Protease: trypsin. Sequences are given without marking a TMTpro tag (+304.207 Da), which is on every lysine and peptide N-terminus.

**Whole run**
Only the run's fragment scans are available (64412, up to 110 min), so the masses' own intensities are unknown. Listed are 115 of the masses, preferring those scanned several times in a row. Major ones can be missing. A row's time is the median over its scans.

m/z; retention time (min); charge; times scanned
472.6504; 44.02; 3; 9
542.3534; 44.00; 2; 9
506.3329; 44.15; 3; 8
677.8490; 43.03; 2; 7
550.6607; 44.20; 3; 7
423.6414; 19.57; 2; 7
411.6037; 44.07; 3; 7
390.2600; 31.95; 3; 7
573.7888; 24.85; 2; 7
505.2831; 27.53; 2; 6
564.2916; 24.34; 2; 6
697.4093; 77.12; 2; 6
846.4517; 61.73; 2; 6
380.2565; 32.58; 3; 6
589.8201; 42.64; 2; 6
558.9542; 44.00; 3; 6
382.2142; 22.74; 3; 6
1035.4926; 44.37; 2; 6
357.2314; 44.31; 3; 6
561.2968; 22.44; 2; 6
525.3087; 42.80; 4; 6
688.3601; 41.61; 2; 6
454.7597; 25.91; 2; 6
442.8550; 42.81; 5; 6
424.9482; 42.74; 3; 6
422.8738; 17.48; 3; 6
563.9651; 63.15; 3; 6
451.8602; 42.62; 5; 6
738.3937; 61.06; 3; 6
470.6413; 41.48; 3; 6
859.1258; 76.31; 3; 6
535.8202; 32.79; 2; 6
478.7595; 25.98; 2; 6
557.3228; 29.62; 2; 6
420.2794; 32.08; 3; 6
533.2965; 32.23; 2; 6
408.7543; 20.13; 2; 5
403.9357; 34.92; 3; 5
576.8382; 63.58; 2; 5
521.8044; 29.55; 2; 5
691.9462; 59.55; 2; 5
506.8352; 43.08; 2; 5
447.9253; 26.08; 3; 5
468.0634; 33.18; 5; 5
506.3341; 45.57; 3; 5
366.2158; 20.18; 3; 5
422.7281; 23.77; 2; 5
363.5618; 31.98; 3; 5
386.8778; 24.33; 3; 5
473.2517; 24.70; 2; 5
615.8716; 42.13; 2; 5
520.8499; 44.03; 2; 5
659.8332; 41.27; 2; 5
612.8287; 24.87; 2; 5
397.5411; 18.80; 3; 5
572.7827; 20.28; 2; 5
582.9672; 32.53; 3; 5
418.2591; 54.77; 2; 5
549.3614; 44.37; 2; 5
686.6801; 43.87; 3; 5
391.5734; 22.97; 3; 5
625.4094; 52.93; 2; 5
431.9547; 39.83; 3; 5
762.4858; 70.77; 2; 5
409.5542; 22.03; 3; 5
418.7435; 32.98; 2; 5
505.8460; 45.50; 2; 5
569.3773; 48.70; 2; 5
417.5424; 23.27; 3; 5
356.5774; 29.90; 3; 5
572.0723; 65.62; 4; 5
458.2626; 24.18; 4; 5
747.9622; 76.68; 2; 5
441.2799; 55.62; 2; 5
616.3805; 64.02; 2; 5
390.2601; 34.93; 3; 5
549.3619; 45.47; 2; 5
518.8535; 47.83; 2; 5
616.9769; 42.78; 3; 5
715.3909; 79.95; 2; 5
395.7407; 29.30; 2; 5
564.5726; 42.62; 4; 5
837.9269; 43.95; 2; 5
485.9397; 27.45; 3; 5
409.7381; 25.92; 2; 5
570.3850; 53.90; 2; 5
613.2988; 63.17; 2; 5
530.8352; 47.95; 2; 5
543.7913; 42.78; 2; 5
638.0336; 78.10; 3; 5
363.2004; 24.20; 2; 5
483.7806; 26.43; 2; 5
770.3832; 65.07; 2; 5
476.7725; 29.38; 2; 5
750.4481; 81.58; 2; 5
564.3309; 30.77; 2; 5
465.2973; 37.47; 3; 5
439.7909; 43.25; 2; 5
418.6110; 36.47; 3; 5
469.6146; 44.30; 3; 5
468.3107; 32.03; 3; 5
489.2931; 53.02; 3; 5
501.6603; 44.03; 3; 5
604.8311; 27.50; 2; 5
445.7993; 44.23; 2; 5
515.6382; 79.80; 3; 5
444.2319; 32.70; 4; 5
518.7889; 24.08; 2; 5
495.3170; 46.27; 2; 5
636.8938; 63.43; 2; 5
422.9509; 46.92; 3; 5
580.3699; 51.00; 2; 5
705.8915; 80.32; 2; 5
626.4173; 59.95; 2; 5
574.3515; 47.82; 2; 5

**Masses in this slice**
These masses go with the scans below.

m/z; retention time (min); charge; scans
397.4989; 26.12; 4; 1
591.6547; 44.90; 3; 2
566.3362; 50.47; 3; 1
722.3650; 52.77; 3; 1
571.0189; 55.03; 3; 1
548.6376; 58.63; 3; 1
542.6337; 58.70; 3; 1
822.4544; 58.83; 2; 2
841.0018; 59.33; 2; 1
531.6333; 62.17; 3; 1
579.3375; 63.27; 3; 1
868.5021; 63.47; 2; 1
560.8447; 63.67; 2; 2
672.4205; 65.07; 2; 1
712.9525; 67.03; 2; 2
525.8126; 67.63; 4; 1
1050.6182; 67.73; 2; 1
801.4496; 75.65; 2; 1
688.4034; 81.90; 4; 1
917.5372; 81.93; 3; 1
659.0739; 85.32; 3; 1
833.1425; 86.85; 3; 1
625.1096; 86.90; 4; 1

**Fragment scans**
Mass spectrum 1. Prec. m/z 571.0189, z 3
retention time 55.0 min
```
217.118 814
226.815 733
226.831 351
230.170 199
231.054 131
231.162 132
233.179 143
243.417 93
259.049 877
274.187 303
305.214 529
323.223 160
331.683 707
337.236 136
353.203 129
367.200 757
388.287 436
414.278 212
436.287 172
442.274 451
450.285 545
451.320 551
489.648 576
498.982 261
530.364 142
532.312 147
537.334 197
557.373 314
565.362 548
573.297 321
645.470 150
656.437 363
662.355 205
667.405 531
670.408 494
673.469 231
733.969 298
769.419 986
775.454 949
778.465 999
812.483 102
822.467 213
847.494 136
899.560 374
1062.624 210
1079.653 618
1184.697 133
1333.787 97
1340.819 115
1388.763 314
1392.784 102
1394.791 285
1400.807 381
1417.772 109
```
Assignments:
217.118  y2
812.483  y4
231.162  b1++
673.469  b3
337.236  b3++
899.560  b5
450.285  b5++
1062.624  b6
557.373  b2-NH3
656.437  b3-NH3
645.470  a3
305.214  tag ion
Best hit: RLVPEYKPT (95%)

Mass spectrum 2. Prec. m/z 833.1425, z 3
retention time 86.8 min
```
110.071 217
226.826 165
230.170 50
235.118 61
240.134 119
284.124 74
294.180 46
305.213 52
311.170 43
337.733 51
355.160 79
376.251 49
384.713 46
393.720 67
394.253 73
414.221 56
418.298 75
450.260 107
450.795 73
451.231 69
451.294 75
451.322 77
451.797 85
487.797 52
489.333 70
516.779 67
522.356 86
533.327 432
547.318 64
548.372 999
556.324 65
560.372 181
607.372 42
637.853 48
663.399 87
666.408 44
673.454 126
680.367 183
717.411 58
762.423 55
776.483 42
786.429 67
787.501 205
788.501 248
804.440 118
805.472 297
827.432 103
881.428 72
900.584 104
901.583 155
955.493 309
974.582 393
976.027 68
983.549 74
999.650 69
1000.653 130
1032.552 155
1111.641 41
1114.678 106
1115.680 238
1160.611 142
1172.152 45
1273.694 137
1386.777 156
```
Assignments:
451.322  y1
548.372  y2
663.399  y3
776.483  y4
974.582  y6
487.797  y6++
1111.641  y7
556.324  y7++
418.298  b1
533.327  b2
717.411  b4
804.440  b5
1032.552  b7
1160.611  b8
1273.694  b9
1386.777  b10
762.423  b11++
547.318  y7-H2O++
786.429  b5-H2O
235.118  int. HP
110.071  immonium H
305.213  tag ion
Best hit: LDPSSLDQLLHPTLDPK (99%)

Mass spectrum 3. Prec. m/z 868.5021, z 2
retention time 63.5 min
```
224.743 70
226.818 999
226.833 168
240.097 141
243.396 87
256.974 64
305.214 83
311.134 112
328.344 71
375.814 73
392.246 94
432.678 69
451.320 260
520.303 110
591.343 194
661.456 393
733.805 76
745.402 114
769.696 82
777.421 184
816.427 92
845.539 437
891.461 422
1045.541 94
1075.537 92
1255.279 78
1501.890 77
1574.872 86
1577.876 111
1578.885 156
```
Assignments:
451.320  y1
661.456  y3
845.539  y5
392.246  b1
520.303  b2
591.343  b3
777.421  b4
891.461  b5
1075.537  b7
305.214  tag ion
Best hit: SQAWNPSPLK (99%)

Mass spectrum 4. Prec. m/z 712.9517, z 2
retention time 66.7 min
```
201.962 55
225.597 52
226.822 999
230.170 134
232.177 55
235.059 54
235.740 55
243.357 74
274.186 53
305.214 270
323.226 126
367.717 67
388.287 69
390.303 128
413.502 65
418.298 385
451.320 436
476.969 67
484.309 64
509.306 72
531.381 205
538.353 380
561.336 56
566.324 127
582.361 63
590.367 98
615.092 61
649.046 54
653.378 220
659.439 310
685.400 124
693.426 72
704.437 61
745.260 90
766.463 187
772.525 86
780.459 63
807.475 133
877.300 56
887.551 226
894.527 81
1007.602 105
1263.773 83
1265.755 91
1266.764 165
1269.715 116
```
Assignments:
451.320  y1
538.353  y2
653.378  y3
766.463  y4
894.527  y5
1007.602  y6
418.298  b1
531.381  b2
659.439  b3
772.525  b4
887.551  b5
390.303  a1
704.437  prec-NH3++
305.214  tag ion
Best hit: IIQIN[Deamidated]SK (99%)

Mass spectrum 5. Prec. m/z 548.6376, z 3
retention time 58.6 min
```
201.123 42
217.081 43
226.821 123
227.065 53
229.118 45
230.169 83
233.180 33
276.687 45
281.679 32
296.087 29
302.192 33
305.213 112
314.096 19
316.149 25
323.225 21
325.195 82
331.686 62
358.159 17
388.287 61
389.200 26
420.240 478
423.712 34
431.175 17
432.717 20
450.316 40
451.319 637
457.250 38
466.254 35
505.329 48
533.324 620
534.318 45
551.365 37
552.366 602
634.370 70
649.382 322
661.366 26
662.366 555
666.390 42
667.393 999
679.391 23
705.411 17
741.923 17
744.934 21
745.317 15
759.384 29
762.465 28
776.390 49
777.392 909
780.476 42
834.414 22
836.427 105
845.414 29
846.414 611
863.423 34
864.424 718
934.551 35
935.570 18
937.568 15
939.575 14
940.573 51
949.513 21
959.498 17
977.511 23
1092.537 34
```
Assignments:
451.319  y1
552.366  y2
276.687  y2++
667.393  y3
780.476  y4
420.240  b1
533.324  b2
662.366  b3
777.392  b4
864.424  b5
977.511  b6
1092.537  b7
649.382  y3-H2O
325.195  y3-H2O++
762.465  y4-H2O
759.384  b4-H2O
846.414  b5-H2O
959.498  b6-H2O
505.329  a2
634.370  a3
836.427  a5
949.513  a6
201.123  int. SI
217.081  int. DT
229.118  int. ID
316.149  int. DSI
358.159  int. LED
431.175  int. DSID
305.213  tag ion
Best hit: DLEDSIDTK (99%)

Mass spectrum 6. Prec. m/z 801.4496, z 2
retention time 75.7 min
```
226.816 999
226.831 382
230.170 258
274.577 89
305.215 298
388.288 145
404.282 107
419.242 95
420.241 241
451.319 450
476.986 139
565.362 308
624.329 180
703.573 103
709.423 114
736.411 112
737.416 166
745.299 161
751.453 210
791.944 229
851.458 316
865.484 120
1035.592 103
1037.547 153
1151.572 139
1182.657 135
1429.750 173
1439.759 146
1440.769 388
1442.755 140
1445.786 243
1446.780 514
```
Assignments:
451.319  y1
565.362  y2
865.484  y4
1035.592  y6
1182.657  y7
420.241  b1
624.329  b3
737.416  b4
851.458  b5
1037.547  b6
1151.572  b7
709.423  a4
305.215  tag ion
Best hit: DFGLNWNK (99%)

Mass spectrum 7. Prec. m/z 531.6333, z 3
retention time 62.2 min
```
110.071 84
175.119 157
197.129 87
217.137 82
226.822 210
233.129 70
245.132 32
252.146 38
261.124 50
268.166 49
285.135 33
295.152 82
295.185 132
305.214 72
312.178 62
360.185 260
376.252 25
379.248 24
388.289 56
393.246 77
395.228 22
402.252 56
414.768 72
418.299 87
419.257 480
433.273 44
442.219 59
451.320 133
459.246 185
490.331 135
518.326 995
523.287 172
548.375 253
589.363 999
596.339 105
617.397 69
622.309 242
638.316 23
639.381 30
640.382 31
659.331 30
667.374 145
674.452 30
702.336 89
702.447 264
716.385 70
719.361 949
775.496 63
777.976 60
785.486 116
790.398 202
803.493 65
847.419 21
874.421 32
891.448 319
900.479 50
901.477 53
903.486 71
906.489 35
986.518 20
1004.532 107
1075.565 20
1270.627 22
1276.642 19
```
Assignments:
175.119  y1
312.178  y2
459.246  y3
622.309  y4
719.361  y5
360.185  y5++
790.398  y6
891.448  y7
1004.532  y8
1075.565  y9
419.257  b1
518.326  b2
589.363  b3
702.447  b4
803.493  b5
295.152  y2-NH3
442.219  y3-NH3
702.336  y5-NH3
874.421  y7-NH3
986.518  y8-H2O
785.486  b5-H2O
490.331  a2
674.452  a4
775.496  a5
233.129  int. PY-CO
261.124  int. PY
285.135  int. FH
110.071  immonium H
305.214  tag ion
Best hit: NVALTAPYFHR (99%)

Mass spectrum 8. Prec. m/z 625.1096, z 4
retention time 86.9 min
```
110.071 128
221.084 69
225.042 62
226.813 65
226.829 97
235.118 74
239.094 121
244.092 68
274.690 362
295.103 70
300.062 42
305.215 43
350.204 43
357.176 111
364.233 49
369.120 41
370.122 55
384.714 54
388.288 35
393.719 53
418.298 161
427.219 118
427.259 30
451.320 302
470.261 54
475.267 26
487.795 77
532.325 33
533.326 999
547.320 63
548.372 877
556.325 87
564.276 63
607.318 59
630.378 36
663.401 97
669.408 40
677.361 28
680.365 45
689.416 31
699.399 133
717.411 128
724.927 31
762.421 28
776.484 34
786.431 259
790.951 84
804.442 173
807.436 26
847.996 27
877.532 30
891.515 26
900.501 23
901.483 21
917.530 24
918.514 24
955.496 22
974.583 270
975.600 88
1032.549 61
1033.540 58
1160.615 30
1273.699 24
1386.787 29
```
The same neutral mass as scan 2, in a different charge state and at about the same time. The peaks in common include scan 2's b11++, y1, y2, y3, y4, y6, y6++ and y7++.
Assignments:
451.320  y1
548.372  y2
274.690  y2++
663.401  y3
776.484  y4
877.532  y5
974.583  y6
487.795  y6++
556.325  y7++
669.408  y9++
790.951  y11++
418.298  b1
533.326  b2
630.378  b3
717.411  b4
804.442  b5
917.530  b6
1032.549  b7
1160.615  b8
1273.699  b9
1386.787  b10
762.421  b11++
547.320  y7-H2O++
724.927  y10-NH3++
699.399  b4-H2O
786.431  b5-H2O
689.416  a4
235.118  int. HP
244.092  int. DQ
357.176  int. LDQ
364.233  int. LLH
427.219  int. PTLD
470.261  int. LDQL
110.071  immonium H
305.215  tag ion
Best hit: LDPSSLDQLLHPTLDPK (99%)

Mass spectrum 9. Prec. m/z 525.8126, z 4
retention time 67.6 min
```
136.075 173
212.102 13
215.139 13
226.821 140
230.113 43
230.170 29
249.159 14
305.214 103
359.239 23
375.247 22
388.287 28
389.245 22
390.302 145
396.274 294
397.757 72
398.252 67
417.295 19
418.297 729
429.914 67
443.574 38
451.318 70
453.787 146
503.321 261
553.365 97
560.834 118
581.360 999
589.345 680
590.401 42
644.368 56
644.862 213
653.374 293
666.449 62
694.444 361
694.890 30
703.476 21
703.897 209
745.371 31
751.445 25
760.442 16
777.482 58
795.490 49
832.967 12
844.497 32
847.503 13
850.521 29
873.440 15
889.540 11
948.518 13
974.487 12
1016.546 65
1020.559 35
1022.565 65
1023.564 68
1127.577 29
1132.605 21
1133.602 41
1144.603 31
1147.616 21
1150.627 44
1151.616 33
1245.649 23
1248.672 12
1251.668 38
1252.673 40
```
Assignments:
451.318  y1
396.274  y4++
453.787  y5++
503.321  y6++
560.834  y7++
589.345  y8++
653.374  y9++
703.897  y10++
760.442  y11++
418.297  b1
581.360  b2
694.444  b3
795.490  b4
703.476  y3-NH3
889.540  y5-NH3
644.368  y9-H2O++
644.862  y9-NH3++
694.890  y10-H2O++
832.967  y12-H2O++
777.482  b4-H2O
390.302  a1
553.365  a2
666.449  a3
212.102  int. TQ-H2O
215.139  int. LT
230.113  int. TQ
136.075  immonium Y
305.214  tag ion
Best hit: IYLTQGDVDAIRK (99%)

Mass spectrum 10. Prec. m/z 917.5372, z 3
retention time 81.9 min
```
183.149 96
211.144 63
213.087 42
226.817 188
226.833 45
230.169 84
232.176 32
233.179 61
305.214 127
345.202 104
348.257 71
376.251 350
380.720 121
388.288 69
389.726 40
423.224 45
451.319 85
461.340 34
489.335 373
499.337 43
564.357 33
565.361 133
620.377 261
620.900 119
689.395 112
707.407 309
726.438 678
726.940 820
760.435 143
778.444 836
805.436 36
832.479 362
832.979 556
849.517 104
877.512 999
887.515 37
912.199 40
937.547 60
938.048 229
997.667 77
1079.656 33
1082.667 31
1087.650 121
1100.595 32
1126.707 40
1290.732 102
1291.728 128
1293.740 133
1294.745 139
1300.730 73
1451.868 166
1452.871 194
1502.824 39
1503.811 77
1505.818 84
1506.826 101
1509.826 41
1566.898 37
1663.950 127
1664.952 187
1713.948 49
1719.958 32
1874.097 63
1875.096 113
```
Assignments:
451.319  y1
565.361  y2
997.667  y3
499.337  y3++
1126.707  y4
1451.868  y7
726.438  y7++
1566.898  y8
1663.950  y9
832.479  y9++
1874.097  y11
937.547  y11++
376.251  b1
489.335  b2
620.377  b3
707.407  b4
778.444  b5
877.512  b6
1087.650  b8
689.395  b4-H2O
760.435  b5-H2O
348.257  a1
461.340  a2
849.517  a6
183.149  int. PI-CO
211.144  int. PI
213.087  int. PD
423.224  int. PIPD
887.515  int. PDLEK
305.214  tag ion
726.940  y7++ M+1
832.979  y9++ M+1
1452.871  y7 M+1
1664.952  y9 M+1
1875.096  y11 M+1
Best hit: ALMSAVPIPDPDLEKNK (99%)

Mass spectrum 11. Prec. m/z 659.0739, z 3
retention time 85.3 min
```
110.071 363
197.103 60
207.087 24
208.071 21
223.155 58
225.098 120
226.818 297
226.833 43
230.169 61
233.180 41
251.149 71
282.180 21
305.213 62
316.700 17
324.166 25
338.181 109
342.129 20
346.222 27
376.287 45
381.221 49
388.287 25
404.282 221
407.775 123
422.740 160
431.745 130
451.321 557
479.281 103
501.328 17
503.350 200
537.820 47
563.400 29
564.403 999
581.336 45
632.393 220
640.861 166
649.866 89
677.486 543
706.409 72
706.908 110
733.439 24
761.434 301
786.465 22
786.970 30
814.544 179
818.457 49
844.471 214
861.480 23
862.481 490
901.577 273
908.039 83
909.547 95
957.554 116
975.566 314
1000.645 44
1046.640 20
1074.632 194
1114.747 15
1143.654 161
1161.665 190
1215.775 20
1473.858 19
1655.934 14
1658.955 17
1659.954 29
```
Assignments:
451.321  y1
564.403  y2
677.486  y3
814.544  y4
407.775  y4++
901.577  y5
1000.645  y6
786.465  y11++
404.282  b1
503.350  b2
632.393  b3
761.434  b4
862.481  b5
975.566  b6
1074.632  b7
1161.665  b8
649.866  b9++
706.409  b10++
844.471  b5-H2O
957.554  b6-H2O
1143.654  b8-H2O
640.861  b9-H2O++
376.287  a1
733.439  a4
1046.640  a7
197.103  int. SH-CO
207.087  int. SH-H2O
223.155  int. HL-CO
225.098  int. SH
251.149  int. HL
324.166  int. VSH
338.181  int. SHL
110.071  immonium H
305.213  tag ion
706.908  b10++ M+1
786.970  y11++ M+1
Best hit: VVEETLVSHLLK (99%)

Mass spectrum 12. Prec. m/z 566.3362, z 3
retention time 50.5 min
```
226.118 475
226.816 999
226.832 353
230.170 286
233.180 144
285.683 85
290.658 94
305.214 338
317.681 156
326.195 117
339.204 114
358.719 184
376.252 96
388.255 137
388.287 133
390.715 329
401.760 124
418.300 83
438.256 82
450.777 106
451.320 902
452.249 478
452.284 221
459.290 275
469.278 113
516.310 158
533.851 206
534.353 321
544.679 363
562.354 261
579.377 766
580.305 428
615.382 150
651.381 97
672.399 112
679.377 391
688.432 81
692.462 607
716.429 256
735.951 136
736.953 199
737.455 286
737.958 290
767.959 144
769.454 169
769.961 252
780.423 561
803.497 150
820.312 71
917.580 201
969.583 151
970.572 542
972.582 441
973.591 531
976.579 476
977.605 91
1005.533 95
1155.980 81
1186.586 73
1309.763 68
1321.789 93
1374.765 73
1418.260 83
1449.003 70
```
Assignments:
451.320  y1
579.377  y2
692.462  y3
917.580  y5
459.290  y5++
452.249  b1
580.305  b2
679.377  b3
780.423  b4
1005.533  b6
562.354  y2-NH3
803.497  y4-NH3
450.777  y5-NH3++
516.310  b2-CH4SO
615.382  b3-CH4SO
716.429  b4-CH4SO
651.381  a3
339.204  int. PQI
305.214  tag ion
Best hit: M[Oxidation]QVTPQIQK (99%)

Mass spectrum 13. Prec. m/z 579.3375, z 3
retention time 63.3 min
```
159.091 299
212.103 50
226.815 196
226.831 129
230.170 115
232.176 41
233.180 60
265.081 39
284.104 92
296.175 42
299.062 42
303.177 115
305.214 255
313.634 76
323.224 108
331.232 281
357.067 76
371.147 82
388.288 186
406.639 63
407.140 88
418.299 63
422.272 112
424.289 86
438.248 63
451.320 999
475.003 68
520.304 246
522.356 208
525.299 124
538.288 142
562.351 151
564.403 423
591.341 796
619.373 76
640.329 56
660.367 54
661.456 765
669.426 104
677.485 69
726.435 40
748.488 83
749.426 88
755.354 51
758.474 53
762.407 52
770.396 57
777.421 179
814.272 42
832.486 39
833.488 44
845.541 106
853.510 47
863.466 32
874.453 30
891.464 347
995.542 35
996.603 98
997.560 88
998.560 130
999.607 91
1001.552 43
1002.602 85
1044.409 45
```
Same neutral mass as scan 3, in a different charge state and at about the same time. Shared peaks include that scan's b2, b3, b4, b5, y1, y3 and y5.
Assignments:
451.320  y1
564.403  y2
661.456  y3
331.232  y3++
748.488  y4
845.541  y5
520.304  b2
591.341  b3
777.421  b4
891.464  b5
749.426  a4
863.466  a5
212.103  int. NP
159.091  immonium W
305.214  tag ion
Best hit: SQAWNPSPLK (99%)

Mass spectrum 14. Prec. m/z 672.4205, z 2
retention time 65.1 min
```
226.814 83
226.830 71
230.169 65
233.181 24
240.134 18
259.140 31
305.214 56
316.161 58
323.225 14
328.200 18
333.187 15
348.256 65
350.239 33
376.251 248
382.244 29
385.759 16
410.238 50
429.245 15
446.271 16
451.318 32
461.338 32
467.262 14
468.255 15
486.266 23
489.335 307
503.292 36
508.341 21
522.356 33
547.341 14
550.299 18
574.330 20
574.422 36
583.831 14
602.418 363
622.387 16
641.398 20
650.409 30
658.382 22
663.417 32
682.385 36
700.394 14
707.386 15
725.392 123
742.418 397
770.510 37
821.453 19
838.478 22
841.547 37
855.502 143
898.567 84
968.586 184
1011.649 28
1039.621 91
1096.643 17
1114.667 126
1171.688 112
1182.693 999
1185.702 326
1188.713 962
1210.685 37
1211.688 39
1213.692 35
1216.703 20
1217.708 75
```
Assignments:
333.187  y3
446.271  y4
503.292  y5
574.330  y6
742.418  y8
855.502  y9
968.586  y10
376.251  b1
489.335  b2
602.418  b3
770.510  b5
841.547  b6
898.567  b7
1011.649  b8
259.140  y2-NH3
316.161  y3-NH3
429.245  y4-NH3
486.266  y5-NH3
725.392  y8-NH3
838.478  y9-NH3
348.256  a1
461.338  a2
574.422  a3
663.417  prec-H2O++
240.134  int. PAA
410.238  int. PAAGL
467.262  int. PAAGLG
305.214  tag ion
Best hit: AIIPAAGLGTR (99%)

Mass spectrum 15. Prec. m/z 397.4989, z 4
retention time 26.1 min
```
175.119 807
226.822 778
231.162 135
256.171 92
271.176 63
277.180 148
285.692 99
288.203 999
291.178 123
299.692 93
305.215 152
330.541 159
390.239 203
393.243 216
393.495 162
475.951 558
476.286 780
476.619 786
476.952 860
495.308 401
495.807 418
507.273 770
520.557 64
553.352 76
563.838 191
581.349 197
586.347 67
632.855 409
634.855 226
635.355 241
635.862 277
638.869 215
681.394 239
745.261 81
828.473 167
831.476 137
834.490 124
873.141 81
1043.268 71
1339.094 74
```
Assignments:
175.119  y1
390.239  y4++
495.308  y6++
330.541  y6+++
563.838  y7++
231.162  b1++
299.692  b2++
581.349  b2-NH3
291.178  b2-NH3++
393.243  prec-NH3++++
305.215  tag ion
393.495  prec-NH3++++ M+1
495.807  y6++ M+1
Best hit: RHPLKGDR (60%)

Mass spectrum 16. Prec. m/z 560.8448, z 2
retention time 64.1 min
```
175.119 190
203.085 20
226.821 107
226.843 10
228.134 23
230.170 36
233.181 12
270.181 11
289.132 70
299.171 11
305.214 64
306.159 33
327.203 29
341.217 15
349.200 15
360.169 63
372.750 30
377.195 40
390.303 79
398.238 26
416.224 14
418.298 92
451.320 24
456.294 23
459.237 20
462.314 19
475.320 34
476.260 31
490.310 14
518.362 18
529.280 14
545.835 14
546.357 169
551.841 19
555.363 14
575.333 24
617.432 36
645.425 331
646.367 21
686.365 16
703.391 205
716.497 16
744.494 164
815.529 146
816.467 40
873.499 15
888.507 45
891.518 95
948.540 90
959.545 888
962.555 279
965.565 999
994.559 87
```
Assignments:
175.119  y1
306.159  y2
377.195  y3
476.260  y4
575.333  y5
646.367  y6
703.391  y7
418.298  b1
475.320  b2
546.357  b3
645.425  b4
744.494  b5
815.529  b6
289.132  y2-NH3
360.169  y3-NH3
459.237  y4-NH3
686.365  y7-NH3
390.303  a1
518.362  a3
617.432  a4
716.497  a5
551.841  prec-H2O++
228.134  int. GAV
270.181  int. AVV
327.203  int. GAVV
341.217  int. AVVA
305.214  tag ion
Best hit: IGAVVAMR (99%)

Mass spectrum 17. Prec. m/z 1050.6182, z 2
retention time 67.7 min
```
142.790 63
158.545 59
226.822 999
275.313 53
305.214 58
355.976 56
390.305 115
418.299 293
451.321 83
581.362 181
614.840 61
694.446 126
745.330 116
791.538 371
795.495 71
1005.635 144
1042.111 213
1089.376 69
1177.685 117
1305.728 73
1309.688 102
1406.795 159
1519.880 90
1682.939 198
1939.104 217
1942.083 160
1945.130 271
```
Same neutral mass as scan 9, at another charge and at about the same time. Shared peaks include that scan's b1, b2, b3, b4 and y1.
Assignments:
451.321  y1
791.538  y4
1005.635  y6
1177.685  y8
1305.728  y9
1406.795  y10
1519.880  y11
1682.939  y12
418.299  b1
581.362  b2
694.446  b3
795.495  b4
1309.688  b9
390.305  a1
1042.111  prec-NH3++
305.214  tag ion
Best hit: IYLTQGDVDAIRK (99%)

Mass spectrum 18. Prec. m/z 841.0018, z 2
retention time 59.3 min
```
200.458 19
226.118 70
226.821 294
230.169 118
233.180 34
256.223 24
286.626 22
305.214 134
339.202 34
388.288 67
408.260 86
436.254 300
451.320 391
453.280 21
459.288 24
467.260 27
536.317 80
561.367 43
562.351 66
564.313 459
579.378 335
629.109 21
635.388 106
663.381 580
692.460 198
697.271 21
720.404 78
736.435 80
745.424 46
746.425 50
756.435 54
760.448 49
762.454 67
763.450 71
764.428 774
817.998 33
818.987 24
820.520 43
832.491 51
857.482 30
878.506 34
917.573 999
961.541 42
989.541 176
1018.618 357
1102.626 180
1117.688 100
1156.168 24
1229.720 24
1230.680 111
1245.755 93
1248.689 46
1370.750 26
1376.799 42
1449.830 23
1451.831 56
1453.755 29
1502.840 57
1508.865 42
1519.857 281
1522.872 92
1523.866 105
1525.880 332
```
Compared with scan 12, this peptide measures about 16.00 Da lighter. The peaks in common include scan 12's y1, y2, y3, y5 and y5++. Shifted by that mass: scan 12's b1 to 436.254, b2 to 564.313, b3 to 663.381, b4 to 764.428, b6 to 989.541.
Assignments:
451.320  y1
579.378  y2
692.460  y3
820.520  y4
917.573  y5
459.288  y5++
1018.618  y6
1117.688  y7
1245.755  y8
436.254  b1
564.313  b2
663.381  b3
764.428  b4
989.541  b6
1102.626  b7
1230.680  b8
561.367  y2-H2O
562.351  y2-NH3
746.425  b4-H2O
408.260  a1
536.317  a2
635.388  a3
736.435  a4
961.541  a6
832.491  prec-NH3++
226.118  int. PQ
339.202  int. PQI
467.260  int. PQIQ
305.214  tag ion
Best hit: MQVTPQIQK (99%)

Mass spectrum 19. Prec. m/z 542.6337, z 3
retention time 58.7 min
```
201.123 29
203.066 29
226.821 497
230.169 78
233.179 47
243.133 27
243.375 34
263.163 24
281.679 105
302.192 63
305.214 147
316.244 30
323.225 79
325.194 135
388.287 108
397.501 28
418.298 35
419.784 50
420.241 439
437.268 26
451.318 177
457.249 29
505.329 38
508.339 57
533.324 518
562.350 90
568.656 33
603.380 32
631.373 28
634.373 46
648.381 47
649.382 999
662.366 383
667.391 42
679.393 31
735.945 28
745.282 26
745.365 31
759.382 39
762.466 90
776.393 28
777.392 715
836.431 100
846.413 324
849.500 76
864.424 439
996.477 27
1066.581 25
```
Assignments:
451.318  y1
649.382  y3
325.194  y3++
762.466  y4
849.500  y5
420.241  b1
533.324  b2
662.366  b3
777.392  b4
864.424  b5
631.373  y3-H2O
759.382  b4-H2O
846.413  b5-H2O
505.329  a2
634.373  a3
836.431  a5
201.123  int. SI
203.066  int. DS
243.133  int. LE
305.214  tag ion
Best hit: DLEDSIDT[Dehydrated]K (45%); or DLEDSID[Dehydrated]TK (40%)
The peaks do not settle the modification site.

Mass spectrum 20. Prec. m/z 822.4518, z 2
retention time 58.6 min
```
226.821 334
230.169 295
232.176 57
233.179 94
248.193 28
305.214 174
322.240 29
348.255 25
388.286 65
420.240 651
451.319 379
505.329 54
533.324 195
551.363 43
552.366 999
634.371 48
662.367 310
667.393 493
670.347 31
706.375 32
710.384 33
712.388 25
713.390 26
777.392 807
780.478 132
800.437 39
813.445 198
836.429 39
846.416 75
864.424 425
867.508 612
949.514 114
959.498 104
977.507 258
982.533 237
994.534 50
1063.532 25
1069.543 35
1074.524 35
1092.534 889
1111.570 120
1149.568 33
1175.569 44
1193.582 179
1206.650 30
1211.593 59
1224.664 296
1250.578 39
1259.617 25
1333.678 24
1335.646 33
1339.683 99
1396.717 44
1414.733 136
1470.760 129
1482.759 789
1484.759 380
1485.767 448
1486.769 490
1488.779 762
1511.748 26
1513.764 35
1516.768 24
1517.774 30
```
The same neutral mass as scan 5, in a different charge state and at about the same time. Shared peaks include that scan's b4, b5, b6, b7, y1, y2, y3 and y4.
Assignments:
451.319  y1
552.366  y2
667.393  y3
780.478  y4
867.508  y5
982.533  y6
1111.570  y7
1224.664  y8
420.240  b1
533.324  b2
662.367  b3
777.392  b4
864.424  b5
977.507  b6
1092.534  b7
1193.582  b8
1206.650  y8-H2O
846.416  b5-H2O
959.498  b6-H2O
1074.524  b7-H2O
1175.569  b8-H2O
505.329  a2
634.371  a3
836.429  a5
949.514  a6
813.445  prec-H2O++
305.214  tag ion
Best hit: DLEDSIDTK (99%)

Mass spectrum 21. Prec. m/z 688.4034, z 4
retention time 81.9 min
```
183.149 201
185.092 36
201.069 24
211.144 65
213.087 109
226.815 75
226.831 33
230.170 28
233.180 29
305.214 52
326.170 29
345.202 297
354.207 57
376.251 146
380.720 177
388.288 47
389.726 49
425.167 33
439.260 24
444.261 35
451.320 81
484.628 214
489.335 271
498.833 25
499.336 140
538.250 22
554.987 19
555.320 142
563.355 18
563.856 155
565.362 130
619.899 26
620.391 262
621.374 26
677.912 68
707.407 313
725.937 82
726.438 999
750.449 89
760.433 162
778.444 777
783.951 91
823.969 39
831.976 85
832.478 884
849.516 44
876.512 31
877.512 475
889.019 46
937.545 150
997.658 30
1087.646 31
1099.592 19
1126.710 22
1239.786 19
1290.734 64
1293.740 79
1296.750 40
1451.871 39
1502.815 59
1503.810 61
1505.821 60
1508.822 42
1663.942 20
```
The same neutral mass as scan 10, in a different charge state and at about the same time. Recurring here: scan 10's y3, y3++, y4, y7, y7++, y9, y9++ and y11++.
Assignments:
451.320  y1
565.362  y2
997.658  y3
499.336  y3++
1126.710  y4
563.856  y4++
1239.786  y5
677.912  y6++
1451.871  y7
726.438  y7++
484.628  y7+++
783.951  y8++
1663.942  y9
832.478  y9++
555.320  y9+++
889.019  y10++
937.545  y11++
376.251  b1
489.335  b2
707.407  b4
778.444  b5
877.512  b6
1087.646  b8
823.969  y9-NH3++
760.433  b5-H2O
750.449  a5
849.516  a6
183.149  int. PI-CO
185.092  int. PD-CO
211.144  int. PI
213.087  int. PD
326.170  int. IPD
425.167  int. PDPD
538.250  int. PDPDL
305.214  tag ion
Best hit: ALMSAVPIPDPDLEKNK (99%)

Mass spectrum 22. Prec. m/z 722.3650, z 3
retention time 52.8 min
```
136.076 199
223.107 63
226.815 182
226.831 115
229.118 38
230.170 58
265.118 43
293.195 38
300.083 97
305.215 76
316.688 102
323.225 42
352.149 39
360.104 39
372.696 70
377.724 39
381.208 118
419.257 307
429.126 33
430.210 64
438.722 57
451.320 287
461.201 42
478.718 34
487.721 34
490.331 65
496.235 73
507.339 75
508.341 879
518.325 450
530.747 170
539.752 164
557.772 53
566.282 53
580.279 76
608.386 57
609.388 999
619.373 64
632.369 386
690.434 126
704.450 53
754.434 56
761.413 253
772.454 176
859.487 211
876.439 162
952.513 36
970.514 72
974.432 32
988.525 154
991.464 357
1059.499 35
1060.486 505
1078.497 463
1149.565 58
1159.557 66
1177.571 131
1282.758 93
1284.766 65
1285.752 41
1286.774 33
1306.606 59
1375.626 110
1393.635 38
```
Assignments:
451.320  y1
508.341  y2
609.388  y3
772.454  y4
859.487  y5
988.525  y6
419.257  b1
518.325  b2
632.369  b3
761.413  b4
876.439  b5
991.464  b6
1078.497  b7
1177.571  b8
1306.606  b9
1393.635  b10
754.434  y4-H2O
377.724  y4-H2O++
970.514  y6-H2O
974.432  b6-NH3
1060.486  b7-H2O
1159.557  b8-H2O
1375.626  b10-H2O
490.331  a2
1149.565  a8
229.118  int. VE
265.118  int. YT
352.149  int. SYT
360.104  int. EDD
136.076  immonium Y
305.215  tag ion
Best hit: NVNEDDSVESYTGK (99%)

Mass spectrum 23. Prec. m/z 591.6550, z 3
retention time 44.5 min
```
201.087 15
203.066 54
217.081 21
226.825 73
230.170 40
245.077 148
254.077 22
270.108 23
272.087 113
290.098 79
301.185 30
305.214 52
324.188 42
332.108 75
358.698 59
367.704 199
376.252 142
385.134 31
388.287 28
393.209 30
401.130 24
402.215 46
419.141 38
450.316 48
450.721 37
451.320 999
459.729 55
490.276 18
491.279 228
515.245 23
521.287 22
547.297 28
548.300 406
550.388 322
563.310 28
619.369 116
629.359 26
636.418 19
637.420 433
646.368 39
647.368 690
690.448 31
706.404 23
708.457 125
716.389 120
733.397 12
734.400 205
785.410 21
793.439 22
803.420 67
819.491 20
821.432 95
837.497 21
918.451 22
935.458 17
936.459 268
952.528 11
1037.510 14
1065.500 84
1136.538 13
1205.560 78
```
Assignments:
451.320  y1
550.388  y2
637.420  y3
708.457  y4
837.497  y5
952.528  y6
376.252  b1
491.279  b2
548.300  b3
647.368  b4
734.400  b5
821.432  b6
936.459  b7
1065.500  b8
1136.538  b9
690.448  y4-H2O
819.491  y5-H2O
629.359  b4-H2O
716.389  b5-H2O
803.420  b6-H2O
918.451  b7-H2O
1205.560  b10-H2O
619.369  a4
706.404  a5
793.439  a6
1037.510  a8
201.087  int. EA
203.066  int. SD
217.081  int. DE-CO
245.077  int. DE
272.087  int. SSD-H2O
290.098  int. SSD
332.108  int. SDE
419.141  int. SSDE
305.214  tag ion
Best hit: AN[Deamidated]GVSSDEASVK (99%)

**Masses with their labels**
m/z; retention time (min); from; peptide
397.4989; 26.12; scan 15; RHPLKGDR (uncertain)
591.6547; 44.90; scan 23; AN[Deamidated]GVSSDEASVK
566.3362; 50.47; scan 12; M[Oxidation]QVTPQIQK
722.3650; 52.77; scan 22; NVNEDDSVESYTGK
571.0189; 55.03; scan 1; RLVPEYKPT
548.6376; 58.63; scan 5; DLEDSIDTK
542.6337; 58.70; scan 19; DLEDSIDT[Dehydrated]K (site uncertain)
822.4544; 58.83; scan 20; DLEDSIDTK
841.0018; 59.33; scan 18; MQVTPQIQK
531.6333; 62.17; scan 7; NVALTAPYFHR
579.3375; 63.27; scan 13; SQAWNPSPLK
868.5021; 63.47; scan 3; SQAWNPSPLK
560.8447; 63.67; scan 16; IGAVVAMR
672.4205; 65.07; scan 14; AIIPAAGLGTR
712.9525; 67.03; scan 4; IIQIN[Deamidated]SK
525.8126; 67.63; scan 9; IYLTQGDVDAIRK
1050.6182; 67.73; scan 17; IYLTQGDVDAIRK
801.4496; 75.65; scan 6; DFGLNWNK
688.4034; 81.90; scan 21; ALMSAVPIPDPDLEKNK
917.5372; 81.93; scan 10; ALMSAVPIPDPDLEKNK
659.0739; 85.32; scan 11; VVEETLVSHLLK
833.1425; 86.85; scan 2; LDPSSLDQLLHPTLDPK
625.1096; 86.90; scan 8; LDPSSLDQLLHPTLDPK